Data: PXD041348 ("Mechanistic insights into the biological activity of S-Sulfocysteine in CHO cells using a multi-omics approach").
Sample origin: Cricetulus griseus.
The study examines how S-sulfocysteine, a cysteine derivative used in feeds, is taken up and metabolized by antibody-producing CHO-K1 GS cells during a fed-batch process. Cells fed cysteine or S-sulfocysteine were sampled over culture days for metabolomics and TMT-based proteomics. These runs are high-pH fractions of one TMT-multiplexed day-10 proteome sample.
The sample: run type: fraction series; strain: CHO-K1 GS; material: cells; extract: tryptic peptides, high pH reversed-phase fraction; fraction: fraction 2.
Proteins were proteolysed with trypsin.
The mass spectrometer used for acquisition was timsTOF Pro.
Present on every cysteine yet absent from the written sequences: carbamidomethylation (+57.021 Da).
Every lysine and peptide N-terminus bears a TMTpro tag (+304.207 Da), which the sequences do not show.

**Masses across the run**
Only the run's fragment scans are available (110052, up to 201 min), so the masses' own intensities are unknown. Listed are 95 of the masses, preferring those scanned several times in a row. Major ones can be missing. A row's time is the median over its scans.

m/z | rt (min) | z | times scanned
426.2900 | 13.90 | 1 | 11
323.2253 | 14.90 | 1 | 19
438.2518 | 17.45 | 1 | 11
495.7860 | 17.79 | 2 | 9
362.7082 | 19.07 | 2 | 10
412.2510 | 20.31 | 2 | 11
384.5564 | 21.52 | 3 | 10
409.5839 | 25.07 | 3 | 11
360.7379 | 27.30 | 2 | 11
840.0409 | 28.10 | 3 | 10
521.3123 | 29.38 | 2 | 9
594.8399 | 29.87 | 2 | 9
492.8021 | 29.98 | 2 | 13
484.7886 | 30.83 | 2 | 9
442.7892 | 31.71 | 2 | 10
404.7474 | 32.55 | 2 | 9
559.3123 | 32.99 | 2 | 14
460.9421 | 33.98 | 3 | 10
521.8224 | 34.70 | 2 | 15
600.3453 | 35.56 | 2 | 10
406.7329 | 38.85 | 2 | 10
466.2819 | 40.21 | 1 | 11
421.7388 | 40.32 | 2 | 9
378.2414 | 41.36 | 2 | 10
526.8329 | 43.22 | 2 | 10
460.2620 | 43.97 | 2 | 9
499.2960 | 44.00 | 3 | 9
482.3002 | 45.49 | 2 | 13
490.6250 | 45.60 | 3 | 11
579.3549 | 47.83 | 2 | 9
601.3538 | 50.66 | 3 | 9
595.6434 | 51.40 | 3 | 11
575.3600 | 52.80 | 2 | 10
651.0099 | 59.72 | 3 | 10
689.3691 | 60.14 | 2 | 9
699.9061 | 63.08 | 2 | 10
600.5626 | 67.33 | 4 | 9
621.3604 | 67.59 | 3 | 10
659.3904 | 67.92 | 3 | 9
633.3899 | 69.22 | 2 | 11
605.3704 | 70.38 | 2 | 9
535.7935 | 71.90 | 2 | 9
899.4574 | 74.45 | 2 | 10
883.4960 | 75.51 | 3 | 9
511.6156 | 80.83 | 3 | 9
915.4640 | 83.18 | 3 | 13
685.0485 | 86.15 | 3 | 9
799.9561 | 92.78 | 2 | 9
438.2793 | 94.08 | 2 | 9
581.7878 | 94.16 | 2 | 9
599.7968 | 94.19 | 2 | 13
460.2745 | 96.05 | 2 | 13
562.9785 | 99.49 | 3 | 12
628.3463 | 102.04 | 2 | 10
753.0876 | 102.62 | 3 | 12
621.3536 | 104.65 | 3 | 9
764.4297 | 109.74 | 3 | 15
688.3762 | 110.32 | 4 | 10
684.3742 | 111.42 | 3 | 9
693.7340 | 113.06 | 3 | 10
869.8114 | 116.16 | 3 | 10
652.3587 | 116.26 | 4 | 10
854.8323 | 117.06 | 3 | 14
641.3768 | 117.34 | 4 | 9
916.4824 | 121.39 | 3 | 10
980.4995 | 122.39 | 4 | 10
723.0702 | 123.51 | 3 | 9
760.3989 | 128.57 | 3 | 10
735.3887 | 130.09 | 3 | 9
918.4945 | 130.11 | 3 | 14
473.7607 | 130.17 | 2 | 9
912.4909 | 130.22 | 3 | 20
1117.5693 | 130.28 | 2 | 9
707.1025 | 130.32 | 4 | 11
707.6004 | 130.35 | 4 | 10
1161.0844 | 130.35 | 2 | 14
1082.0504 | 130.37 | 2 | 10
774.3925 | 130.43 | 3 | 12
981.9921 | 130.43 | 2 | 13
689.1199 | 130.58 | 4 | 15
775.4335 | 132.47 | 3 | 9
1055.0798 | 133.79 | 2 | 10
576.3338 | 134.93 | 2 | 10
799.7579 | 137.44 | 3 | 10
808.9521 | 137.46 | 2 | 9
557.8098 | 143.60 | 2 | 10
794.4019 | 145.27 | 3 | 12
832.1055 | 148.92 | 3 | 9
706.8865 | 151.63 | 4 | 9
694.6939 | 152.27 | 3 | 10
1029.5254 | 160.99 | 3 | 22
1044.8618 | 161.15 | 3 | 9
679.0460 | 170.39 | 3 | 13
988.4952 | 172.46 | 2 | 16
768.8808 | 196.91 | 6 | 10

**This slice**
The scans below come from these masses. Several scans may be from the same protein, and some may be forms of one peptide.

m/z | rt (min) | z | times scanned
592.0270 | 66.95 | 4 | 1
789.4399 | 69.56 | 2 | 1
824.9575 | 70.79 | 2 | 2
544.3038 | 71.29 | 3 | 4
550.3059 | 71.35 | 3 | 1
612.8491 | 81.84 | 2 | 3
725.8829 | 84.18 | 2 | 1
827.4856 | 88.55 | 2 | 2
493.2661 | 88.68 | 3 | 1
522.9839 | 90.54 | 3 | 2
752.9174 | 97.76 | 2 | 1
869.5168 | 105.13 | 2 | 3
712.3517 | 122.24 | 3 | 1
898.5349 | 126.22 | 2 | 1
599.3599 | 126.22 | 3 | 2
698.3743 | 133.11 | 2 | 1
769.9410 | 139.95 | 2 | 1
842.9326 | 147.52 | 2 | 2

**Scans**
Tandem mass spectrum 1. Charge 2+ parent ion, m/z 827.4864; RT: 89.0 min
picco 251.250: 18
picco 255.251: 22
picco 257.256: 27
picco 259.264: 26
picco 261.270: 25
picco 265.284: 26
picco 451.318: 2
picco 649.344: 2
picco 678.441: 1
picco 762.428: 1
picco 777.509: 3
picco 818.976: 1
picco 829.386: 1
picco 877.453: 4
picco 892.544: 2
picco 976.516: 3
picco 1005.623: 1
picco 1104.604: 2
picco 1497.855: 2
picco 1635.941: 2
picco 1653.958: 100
Fragment ions:
451.318	y1
678.441	y3
777.509	y4
892.544	y5
1005.623	y6
649.344	b3
762.428	b4
877.453	b5
976.516	b6
818.976	prec-NH3^2
1653.958	prec
Proposed sequence: SQELDVQVK (confidence 0.90)
Source protein: Extended synaptotagmin-1 (Esyt1, A0A8C2MCB3)

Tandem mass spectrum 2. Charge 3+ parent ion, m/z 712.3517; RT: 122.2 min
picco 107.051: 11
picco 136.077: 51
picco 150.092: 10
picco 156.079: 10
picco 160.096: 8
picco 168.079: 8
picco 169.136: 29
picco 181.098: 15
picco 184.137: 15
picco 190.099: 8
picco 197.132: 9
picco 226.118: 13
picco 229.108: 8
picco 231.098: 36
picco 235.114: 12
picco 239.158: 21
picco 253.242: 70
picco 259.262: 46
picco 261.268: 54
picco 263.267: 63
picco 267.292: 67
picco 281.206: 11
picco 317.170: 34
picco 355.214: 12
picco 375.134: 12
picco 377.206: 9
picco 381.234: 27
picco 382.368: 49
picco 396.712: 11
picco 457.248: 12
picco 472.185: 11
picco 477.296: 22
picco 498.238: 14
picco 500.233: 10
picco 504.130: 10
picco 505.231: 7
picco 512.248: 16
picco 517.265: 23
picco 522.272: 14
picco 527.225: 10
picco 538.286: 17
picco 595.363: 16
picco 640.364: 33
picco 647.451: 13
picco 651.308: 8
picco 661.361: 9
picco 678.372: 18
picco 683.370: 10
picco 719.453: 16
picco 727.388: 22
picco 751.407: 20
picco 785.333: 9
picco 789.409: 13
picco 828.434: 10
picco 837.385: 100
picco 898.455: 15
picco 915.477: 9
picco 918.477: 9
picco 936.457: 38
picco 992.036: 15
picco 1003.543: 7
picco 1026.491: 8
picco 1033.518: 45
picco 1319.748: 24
Fragment ions:
522.272	y4
651.308	y5
837.385	y6
936.457	y7
1033.518	y8
517.265	y8^2
477.296	b2
640.364	b3
727.388	b4
828.434	b5
505.231	y4-NH3
512.248	internal PVWE
136.077	imm Y
Proposed sequence: ATYSTNCPVWEEAFR (confidence 0.90)
Source protein: Extended synaptotagmin-1 (Esyt1, A0A8C2MCB3)

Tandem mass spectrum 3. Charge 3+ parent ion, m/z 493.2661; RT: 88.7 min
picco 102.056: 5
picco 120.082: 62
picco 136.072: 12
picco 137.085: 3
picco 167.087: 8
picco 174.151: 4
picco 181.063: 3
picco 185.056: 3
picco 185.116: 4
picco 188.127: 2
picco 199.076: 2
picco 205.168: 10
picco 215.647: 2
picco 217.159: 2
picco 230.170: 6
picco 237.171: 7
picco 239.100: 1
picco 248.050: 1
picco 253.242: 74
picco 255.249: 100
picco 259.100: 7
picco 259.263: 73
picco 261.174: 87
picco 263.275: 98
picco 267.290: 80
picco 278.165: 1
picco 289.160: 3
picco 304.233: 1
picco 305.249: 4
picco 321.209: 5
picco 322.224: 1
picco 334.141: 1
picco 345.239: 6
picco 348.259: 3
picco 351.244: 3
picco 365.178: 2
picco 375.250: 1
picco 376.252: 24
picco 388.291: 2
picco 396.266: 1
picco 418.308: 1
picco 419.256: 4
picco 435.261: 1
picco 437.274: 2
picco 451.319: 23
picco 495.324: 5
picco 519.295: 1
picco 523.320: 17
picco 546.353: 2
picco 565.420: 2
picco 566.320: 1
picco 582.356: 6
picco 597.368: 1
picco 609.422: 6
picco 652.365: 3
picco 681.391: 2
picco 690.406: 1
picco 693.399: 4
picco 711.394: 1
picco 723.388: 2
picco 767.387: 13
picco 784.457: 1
Fragment ions:
451.319	y1
582.356	y2
711.394	y3
376.252	b1
523.320	b2
652.365	b3
767.387	b4
693.399	y3-H2O
348.259	a1
495.324	a2
102.056	imm E
120.082	imm F
Proposed sequence: AFEDEMK (confidence 0.99)
Source protein: eIF5-mimic protein 1 (Bzw2, A0A3L7HHZ8)

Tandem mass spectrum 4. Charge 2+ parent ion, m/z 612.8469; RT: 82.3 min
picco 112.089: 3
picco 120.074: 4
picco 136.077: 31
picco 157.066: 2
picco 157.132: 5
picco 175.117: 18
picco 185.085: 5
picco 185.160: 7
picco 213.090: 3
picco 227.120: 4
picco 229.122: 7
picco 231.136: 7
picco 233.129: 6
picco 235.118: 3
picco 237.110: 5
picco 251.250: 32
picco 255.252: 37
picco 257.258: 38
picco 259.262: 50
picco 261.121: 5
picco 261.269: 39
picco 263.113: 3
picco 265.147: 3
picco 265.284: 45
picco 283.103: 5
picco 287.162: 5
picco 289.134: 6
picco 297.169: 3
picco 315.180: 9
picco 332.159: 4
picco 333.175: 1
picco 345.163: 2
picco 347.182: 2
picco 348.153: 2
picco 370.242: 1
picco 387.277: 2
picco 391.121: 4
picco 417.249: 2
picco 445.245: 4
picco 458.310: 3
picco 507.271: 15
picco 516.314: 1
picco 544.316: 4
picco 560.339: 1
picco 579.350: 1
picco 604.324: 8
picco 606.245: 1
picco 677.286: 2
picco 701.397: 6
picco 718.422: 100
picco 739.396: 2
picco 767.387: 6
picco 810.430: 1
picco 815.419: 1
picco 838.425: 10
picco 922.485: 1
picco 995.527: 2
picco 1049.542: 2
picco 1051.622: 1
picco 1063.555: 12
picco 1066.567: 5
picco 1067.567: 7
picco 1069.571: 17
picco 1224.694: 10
Fragment ions:
175.117	y1
458.310	y4
718.422	y6
507.271	b2
604.324	b3
767.387	b4
838.425	b5
370.242	y3-NH3
701.397	y6-NH3
739.396	a4
810.430	a5
1224.694	prec
332.159	internal PYA
445.245	internal PYAL
136.077	imm Y
Proposed sequence: SDPYALVR (confidence 0.95)
Source protein: Extended synaptotagmin-1 (Esyt1, A0A8C2MCB3)

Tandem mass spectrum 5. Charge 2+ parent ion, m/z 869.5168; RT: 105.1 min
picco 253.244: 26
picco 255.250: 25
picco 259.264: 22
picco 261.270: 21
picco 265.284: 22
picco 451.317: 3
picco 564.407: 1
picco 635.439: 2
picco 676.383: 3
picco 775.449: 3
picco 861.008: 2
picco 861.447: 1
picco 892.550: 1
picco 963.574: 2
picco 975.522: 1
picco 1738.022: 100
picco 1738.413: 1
Fragment ions:
451.317	y1
564.407	y2
635.439	y3
892.550	y5
963.574	y6
676.383	b3
775.449	b4
975.522	b6
861.008	prec-NH3^2
1738.022	prec
Proposed sequence: EELVAEQAIK (confidence 0.45) / EELVAEQALK (confidence 0.45)
Leucine and isoleucine cannot be told apart here.
Source protein: eIF5-mimic protein 1 (Bzw2, A0A3L7HHZ8)

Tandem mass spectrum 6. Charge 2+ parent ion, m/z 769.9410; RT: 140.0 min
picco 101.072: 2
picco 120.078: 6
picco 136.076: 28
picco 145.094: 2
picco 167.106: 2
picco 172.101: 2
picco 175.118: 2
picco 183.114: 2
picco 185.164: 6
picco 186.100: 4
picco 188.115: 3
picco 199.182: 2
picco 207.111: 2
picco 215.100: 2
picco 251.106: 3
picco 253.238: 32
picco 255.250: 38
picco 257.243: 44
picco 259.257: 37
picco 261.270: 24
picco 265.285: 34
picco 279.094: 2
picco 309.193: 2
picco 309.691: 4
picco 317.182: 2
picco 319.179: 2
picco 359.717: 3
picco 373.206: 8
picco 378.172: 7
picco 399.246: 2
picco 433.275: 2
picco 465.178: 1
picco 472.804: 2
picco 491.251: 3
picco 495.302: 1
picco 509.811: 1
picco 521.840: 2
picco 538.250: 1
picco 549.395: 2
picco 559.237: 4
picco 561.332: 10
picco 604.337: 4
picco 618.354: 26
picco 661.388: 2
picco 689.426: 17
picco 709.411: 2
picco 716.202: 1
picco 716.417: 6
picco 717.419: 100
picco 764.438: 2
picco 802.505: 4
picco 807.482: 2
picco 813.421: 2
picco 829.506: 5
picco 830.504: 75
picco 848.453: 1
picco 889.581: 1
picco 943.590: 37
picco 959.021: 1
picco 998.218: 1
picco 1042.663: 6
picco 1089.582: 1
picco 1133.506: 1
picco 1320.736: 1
Fragment ions:
433.275	b2
561.332	b3
618.354	b4
717.419	b5
830.504	b6
943.590	b7
1042.663	b8
1320.736	b10
1089.582	y10-NH3
689.426	a5
491.251	internal LVYD
101.072	imm Q
136.076	imm Y
Proposed sequence: GAQGVILVYDVT (confidence 0.99)
Source protein: Ras-related protein Rab-18 (H671_3g11319, A0A061I5P2)

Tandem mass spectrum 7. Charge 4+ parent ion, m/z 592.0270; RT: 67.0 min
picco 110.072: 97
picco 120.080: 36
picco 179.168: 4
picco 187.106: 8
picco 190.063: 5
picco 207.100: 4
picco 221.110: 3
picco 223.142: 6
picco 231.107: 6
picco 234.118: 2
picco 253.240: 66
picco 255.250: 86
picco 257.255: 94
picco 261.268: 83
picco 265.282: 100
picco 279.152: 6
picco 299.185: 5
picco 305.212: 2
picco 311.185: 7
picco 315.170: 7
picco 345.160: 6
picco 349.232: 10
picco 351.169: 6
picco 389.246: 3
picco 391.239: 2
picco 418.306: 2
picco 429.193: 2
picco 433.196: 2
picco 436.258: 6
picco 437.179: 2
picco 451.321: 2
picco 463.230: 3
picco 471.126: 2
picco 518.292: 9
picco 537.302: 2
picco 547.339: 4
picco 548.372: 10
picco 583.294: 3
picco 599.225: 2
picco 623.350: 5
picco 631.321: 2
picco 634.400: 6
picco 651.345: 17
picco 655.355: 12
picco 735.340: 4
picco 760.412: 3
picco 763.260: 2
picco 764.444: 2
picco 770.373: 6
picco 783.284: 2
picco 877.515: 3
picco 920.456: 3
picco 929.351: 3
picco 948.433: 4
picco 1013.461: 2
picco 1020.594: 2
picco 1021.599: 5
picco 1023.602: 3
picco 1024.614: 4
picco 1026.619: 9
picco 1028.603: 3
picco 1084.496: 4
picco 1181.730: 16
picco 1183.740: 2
Fragment ions:
389.246	y3
518.292	y4
655.355	y5
770.373	y6
1013.461	y8
1084.496	y9
436.258	b1
537.302	b2
651.345	b3
948.433	b5
623.350	a3
110.072	imm H
120.080	imm F
305.212	whole tag
Proposed sequence: MTNHCVFSANEDHETIR (confidence 0.99)
Source protein: eIF5-mimic protein 1 (Bzw2, A0A3L7HHZ8)

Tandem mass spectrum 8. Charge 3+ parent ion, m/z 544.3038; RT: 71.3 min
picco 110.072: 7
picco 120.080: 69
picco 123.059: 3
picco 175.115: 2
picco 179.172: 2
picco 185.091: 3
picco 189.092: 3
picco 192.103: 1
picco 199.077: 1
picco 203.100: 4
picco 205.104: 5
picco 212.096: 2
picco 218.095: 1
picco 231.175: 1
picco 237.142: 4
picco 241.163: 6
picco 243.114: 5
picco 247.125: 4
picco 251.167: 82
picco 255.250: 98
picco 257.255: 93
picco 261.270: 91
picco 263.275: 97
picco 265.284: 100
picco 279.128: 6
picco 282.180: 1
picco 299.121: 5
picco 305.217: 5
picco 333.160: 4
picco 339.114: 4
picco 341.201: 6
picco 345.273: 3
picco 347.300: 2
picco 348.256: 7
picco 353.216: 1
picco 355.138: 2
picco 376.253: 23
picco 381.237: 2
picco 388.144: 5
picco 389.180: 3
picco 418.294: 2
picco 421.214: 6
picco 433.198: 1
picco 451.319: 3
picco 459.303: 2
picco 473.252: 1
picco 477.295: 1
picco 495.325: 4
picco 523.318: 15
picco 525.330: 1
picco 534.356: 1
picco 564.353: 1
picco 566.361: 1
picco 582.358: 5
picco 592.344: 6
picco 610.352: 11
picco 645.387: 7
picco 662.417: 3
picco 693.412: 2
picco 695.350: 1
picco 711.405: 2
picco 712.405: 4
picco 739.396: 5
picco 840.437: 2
Fragment ions:
451.319	y1
534.356	y2
662.417	y3
376.253	b1
523.318	b2
610.352	b3
739.396	b4
840.437	b5
645.387	y3-NH3
592.344	b3-H2O
348.256	a1
495.325	a2
582.358	a3
120.080	imm F
Proposed sequence: AFSETEQT[-18.0106]K (confidence 0.75)
Source protein: eIF5-mimic protein 1 (Bzw2, A0A3L7HHZ8), if the peptide is right

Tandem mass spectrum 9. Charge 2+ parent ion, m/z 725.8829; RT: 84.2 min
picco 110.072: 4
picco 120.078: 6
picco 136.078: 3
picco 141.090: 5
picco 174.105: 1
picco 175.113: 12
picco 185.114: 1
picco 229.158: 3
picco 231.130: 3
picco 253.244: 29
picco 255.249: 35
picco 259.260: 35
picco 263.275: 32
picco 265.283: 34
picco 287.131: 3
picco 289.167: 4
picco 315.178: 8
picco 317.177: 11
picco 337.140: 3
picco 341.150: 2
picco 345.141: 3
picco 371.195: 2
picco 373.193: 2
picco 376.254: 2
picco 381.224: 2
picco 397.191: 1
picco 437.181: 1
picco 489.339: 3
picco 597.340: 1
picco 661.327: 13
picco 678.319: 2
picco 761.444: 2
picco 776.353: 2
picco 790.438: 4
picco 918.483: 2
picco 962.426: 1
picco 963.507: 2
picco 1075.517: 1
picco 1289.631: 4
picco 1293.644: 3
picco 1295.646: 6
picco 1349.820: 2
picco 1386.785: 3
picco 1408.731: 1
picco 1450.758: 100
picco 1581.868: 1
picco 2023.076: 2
Fragment ions:
661.327	y6
776.353	y7
962.426	y8
1075.517	y9
376.254	b1
489.339	b2
790.438	b4
287.131	y2-NH3
1450.758	prec
Proposed sequence: AIWDTAGQER (confidence 0.75)
Source protein: Ras-related protein Rab-18 (H671_3g11319, A0A061I5P2), if the peptide is right

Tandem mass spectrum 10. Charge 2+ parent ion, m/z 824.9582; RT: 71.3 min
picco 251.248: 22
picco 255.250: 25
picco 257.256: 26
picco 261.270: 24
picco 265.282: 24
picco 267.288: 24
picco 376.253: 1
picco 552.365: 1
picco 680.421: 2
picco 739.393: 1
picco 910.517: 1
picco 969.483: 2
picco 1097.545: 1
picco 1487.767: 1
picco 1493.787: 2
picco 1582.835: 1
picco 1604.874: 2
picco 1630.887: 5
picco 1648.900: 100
Fragment ions:
552.365	y2
680.421	y3
910.517	y5
376.253	b1
739.393	b4
969.483	b6
1097.545	b7
1648.900	prec
Proposed sequence: AFSETEQTK (confidence 0.90)
Source protein: eIF5-mimic protein 1 (Bzw2, A0A3L7HHZ8)

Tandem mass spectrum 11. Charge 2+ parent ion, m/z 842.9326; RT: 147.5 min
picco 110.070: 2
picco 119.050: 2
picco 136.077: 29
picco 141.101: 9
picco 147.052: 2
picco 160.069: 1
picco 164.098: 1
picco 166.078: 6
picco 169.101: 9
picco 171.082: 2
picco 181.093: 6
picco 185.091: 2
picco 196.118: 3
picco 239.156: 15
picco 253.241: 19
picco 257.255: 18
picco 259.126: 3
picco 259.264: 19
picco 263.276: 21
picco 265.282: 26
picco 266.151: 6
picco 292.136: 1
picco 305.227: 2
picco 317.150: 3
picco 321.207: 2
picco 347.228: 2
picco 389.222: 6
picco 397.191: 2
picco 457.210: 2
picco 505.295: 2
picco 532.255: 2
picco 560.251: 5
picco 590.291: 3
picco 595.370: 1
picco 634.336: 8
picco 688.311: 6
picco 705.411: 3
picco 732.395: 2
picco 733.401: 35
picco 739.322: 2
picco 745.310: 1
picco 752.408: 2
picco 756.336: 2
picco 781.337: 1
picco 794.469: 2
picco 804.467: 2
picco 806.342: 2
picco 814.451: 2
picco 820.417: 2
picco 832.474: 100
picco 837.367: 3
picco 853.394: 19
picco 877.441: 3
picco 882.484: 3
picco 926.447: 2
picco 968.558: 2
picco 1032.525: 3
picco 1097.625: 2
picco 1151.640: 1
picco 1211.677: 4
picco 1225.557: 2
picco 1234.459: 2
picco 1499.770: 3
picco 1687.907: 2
Fragment ions:
457.210	y3
756.336	y6
853.394	y7
505.295	b2
634.336	b3
733.401	b4
832.474	b5
1097.625	b8
739.322	y6-NH3
814.451	b5-H2O
705.411	a4
266.151	internal PPA
397.191	internal PPAM
560.251	internal PPAMY
688.311	internal PPAMYQ
136.077	imm Y
Proposed sequence: AEEVVPPAMYQF (confidence 0.99)
Source protein: MICOS complex subunit MIC13 (Micos13, G3HCJ0)

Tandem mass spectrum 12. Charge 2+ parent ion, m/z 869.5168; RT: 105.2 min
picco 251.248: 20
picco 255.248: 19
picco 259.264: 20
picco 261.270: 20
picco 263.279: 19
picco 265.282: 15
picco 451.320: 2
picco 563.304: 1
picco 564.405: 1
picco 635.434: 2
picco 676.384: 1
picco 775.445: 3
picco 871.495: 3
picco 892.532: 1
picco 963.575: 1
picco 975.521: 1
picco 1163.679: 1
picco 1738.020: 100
Fragment ions:
451.320	y1
564.405	y2
635.434	y3
892.532	y5
963.575	y6
563.304	b2
676.384	b3
775.445	b4
975.521	b6
1738.020	prec
Proposed sequence: EELVAEQAIK (confidence 0.45) / EELVAEQALK (confidence 0.45)
Leucine and isoleucine cannot be told apart here.
Source protein: eIF5-mimic protein 1 (Bzw2, A0A3L7HHZ8)

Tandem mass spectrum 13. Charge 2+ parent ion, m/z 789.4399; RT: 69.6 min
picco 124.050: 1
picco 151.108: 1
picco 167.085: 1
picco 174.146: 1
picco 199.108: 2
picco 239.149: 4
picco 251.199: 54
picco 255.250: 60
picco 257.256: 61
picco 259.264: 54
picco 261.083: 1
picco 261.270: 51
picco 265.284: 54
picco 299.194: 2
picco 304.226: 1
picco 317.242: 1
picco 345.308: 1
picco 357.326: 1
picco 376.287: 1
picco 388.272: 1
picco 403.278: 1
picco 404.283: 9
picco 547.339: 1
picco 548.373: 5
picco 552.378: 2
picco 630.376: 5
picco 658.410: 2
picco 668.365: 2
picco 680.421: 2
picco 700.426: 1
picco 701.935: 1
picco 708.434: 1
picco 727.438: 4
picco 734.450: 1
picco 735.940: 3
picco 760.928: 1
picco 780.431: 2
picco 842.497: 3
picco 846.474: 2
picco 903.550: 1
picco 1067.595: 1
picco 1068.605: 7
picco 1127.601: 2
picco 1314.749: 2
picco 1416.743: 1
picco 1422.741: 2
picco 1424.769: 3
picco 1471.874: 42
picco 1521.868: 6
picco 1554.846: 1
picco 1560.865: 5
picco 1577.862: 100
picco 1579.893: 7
Fragment ions: no assignments
Proposed sequence: unknown

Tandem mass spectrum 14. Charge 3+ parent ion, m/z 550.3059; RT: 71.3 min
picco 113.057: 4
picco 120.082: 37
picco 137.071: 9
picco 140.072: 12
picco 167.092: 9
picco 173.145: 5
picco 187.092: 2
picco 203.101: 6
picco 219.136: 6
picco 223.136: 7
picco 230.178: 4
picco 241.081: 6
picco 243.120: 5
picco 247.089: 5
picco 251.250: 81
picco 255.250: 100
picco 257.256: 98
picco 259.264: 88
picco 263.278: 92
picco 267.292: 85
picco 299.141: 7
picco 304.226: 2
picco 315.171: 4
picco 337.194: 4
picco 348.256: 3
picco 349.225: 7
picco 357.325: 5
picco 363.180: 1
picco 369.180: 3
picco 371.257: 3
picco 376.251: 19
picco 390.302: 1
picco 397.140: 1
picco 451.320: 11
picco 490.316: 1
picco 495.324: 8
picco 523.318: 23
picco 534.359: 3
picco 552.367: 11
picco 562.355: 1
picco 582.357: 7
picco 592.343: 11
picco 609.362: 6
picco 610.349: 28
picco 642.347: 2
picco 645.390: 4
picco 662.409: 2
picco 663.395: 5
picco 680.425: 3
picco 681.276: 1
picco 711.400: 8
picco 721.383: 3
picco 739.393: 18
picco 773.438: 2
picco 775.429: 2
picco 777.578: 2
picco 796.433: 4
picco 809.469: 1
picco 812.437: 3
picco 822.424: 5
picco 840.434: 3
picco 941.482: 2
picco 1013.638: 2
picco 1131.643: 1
Same neutral mass as scan 10, in a different charge state and at about the same time. The peaks in common include that scan's b1, b4, y2 and y3.
Fragment ions:
451.320	y1
552.367	y2
680.425	y3
809.469	y4
376.251	b1
523.318	b2
610.349	b3
739.393	b4
840.434	b5
534.359	y2-H2O
662.409	y3-H2O
663.395	y3-NH3
592.343	b3-H2O
721.383	b4-H2O
822.424	b5-H2O
348.256	a1
495.324	a2
582.357	a3
711.400	a4
120.082	imm F
Proposed sequence: AFSETEQTK (confidence 0.99)
Source protein: eIF5-mimic protein 1 (Bzw2, A0A3L7HHZ8)

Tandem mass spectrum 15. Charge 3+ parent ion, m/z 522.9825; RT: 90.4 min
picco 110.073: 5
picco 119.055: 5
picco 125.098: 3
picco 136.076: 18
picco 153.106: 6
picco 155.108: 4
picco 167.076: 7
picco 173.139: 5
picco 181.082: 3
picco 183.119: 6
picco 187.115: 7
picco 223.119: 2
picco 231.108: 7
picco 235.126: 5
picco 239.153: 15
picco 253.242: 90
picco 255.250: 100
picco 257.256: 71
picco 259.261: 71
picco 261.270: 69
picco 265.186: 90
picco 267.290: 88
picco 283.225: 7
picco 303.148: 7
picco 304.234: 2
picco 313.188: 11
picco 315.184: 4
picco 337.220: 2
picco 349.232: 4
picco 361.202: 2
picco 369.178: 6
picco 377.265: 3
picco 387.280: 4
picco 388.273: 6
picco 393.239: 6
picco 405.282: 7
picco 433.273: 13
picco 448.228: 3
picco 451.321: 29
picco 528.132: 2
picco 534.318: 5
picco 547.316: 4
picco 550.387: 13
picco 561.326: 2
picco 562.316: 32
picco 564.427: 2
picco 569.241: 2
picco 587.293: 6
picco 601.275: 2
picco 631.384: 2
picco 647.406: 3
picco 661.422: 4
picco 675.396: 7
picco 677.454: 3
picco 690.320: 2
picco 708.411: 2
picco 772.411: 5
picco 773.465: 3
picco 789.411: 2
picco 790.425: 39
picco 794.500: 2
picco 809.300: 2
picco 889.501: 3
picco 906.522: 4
Compared with scan 1, this peptide measures about 87.03 Da lighter. Shared peaks include that scan's y1. Moved by the same mass: scan 1's b3 to 562.316 (b2 here), b4 to 675.396 (b3 here), b5 to 790.425 (b4 here), b6 to 889.501 (b5 here).
Fragment ions:
451.321	y1
550.387	y2
433.273	b1
562.316	b2
675.396	b3
790.425	b4
889.501	b5
661.422	y3-NH3
772.411	b4-H2O
405.282	a1
534.318	a2
647.406	a3
Proposed sequence: QELDVQVK (confidence 0.99)
Source protein: Extended synaptotagmin-1 (Esyt1, A0A8C2MCB3)

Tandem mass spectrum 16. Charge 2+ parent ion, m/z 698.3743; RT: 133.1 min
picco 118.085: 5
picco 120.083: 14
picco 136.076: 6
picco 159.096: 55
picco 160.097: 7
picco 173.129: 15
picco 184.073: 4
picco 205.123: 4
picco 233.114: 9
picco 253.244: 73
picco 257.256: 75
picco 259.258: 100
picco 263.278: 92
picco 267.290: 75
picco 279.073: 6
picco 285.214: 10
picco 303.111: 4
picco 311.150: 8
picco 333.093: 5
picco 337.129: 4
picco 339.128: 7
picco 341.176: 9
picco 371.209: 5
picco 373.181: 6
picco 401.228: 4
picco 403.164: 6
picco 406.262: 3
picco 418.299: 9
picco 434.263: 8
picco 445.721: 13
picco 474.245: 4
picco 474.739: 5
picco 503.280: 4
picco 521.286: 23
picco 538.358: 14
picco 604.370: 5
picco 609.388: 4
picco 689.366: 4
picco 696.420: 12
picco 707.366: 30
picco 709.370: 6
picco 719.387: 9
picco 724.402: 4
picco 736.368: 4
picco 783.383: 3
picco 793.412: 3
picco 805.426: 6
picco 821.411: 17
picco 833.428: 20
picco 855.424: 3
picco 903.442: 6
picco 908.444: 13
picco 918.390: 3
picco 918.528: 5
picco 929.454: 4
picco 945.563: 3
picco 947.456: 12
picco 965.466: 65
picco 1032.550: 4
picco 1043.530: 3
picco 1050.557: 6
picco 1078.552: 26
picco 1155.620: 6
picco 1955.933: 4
Fragment ions:
118.085	y1
434.263	b1
521.286	b2
707.366	b3
821.411	b4
908.444	b5
965.466	b6
1078.552	b7
503.280	b2-H2O
947.456	b6-H2O
406.262	a1
793.412	a4
1050.557	a7
689.366	prec-H2O^2
Proposed sequence: ESWNSGIISV (confidence 0.99)
Source protein: MICOS complex subunit MIC13 (Micos13, G3HCJ0)

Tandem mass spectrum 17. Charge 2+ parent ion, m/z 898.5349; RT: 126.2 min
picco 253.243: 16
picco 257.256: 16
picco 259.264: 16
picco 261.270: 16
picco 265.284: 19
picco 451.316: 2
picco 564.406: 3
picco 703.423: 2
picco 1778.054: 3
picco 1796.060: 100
Fragment ions:
451.316	y1
564.406	y2
703.423	b4
1796.060	prec
Proposed sequence: ADVLSEEAILK (confidence 0.90)
Source protein: eIF5-mimic protein 1 (Bzw2, A0A3L7HHZ8)

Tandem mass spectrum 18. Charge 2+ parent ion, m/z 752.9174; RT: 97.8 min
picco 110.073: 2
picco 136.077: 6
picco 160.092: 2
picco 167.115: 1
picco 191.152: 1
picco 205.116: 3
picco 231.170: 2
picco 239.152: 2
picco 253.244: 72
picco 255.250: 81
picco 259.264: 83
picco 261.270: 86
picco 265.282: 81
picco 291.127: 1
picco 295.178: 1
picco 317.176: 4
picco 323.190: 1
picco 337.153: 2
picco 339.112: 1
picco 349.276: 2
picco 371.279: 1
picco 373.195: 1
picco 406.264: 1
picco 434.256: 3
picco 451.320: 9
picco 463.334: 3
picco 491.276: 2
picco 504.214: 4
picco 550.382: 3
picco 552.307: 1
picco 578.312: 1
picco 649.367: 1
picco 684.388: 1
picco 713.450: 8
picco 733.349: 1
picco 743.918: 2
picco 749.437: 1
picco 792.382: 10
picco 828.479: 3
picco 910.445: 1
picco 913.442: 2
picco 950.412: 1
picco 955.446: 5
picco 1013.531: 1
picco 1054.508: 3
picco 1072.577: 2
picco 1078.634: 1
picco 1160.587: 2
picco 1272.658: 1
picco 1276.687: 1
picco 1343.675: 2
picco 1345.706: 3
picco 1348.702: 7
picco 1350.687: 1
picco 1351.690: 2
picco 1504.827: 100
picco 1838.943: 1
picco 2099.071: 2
Fragment ions:
451.320	y1
550.382	y2
713.450	y3
828.479	y4
434.256	b1
491.276	b2
792.382	b4
955.446	b5
1054.508	b6
406.264	a1
649.367	a3
743.918	prec-H2O^2
1504.827	prec
136.077	imm Y
Proposed sequence: EGWDYVK (confidence 0.90)
Source protein: MICOS complex subunit MIC13 (Micos13, G3HCJ0)

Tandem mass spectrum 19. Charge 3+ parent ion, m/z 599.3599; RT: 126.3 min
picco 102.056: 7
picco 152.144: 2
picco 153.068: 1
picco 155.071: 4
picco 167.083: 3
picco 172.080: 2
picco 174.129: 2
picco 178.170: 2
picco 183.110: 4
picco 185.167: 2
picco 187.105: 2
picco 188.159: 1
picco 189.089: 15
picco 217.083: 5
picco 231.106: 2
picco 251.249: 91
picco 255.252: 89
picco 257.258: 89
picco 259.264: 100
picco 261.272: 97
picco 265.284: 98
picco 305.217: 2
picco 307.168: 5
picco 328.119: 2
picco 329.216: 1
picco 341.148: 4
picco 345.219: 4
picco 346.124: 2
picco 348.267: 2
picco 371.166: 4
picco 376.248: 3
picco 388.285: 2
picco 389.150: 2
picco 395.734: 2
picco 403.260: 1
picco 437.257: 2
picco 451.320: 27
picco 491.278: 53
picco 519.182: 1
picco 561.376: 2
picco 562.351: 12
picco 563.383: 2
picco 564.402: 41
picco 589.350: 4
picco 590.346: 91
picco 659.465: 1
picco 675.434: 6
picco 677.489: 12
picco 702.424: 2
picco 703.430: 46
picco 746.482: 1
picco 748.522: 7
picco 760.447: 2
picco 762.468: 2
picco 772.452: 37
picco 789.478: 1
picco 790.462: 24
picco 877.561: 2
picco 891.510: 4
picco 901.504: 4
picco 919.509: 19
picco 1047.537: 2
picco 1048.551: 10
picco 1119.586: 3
The same neutral mass as scan 17, at another charge and at about the same time. The peaks in common include scan 17's b4, y1 and y2.
Fragment ions:
451.320	y1
564.402	y2
677.489	y3
748.522	y4
877.561	y5
376.248	b1
491.278	b2
590.346	b3
703.430	b4
790.462	b5
919.509	b6
1048.551	b7
1119.586	b8
772.452	b5-H2O
901.504	b6-H2O
562.351	a3
675.434	a4
762.468	a5
891.510	a6
346.124	internal SEE
102.056	imm E
Proposed sequence: ADVLSEEAILK (confidence 0.99)
Source protein: eIF5-mimic protein 1 (Bzw2, A0A3L7HHZ8)

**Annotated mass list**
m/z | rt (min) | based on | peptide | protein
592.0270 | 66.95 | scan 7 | MTNHCVFSANEDHETIR | Bzw2
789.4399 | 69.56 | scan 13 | unassigned | -
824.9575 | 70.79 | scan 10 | AFSETEQTK | Bzw2
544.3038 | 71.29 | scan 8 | AFSETEQT[-18.0106]K (uncertain) | Bzw2, if the peptide is right
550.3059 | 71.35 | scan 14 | AFSETEQTK | Bzw2
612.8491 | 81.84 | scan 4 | SDPYALVR | Esyt1
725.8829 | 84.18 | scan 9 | AIWDTAGQER (uncertain) | Ras-related protein Rab-18 (A0A061I5P2), if the peptide is right
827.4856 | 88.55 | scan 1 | SQELDVQVK | Esyt1
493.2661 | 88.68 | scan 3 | AFEDEMK | Bzw2
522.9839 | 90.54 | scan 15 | QELDVQVK | Esyt1
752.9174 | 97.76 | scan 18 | EGWDYVK | Micos13
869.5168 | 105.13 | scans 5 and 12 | EELVAEQAIK (I or L uncertain) | Bzw2
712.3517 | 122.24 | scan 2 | ATYSTNCPVWEEAFR | Esyt1
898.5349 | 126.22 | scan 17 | ADVLSEEAILK | Bzw2
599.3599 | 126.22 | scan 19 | ADVLSEEAILK | Bzw2
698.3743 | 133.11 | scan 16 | ESWNSGIISV | Micos13
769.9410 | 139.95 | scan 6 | GAQGVILVYDVT | Ras-related protein Rab-18 (A0A061I5P2)
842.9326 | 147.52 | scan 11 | AEEVVPPAMYQF | Micos13

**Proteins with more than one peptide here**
- Scans 1, 2, 4 and 15: 4 peptides of Extended synaptotagmin-1 (Esyt1, A0A8C2MCB3). These scans cover residues 347-354, 507-521 and 529-537 of its 1092 residues.
- Scans 3, 5, 7, 10, 12, 14, 17 and 19: 5 peptides of eIF5-mimic protein 1 (Bzw2, A0A3L7HHZ8). These scans cover residues 93-109, 128-134, 142-150, 311-320 and 370-380 of its 419 residues. Scan 8 may belong here too.
- Scans 11, 16 and 18: 3 peptides of MICOS complex subunit MIC13 (Micos13, G3HCJ0). These scans cover residues 44-55, 83-92 and 109-115 of its 119 residues.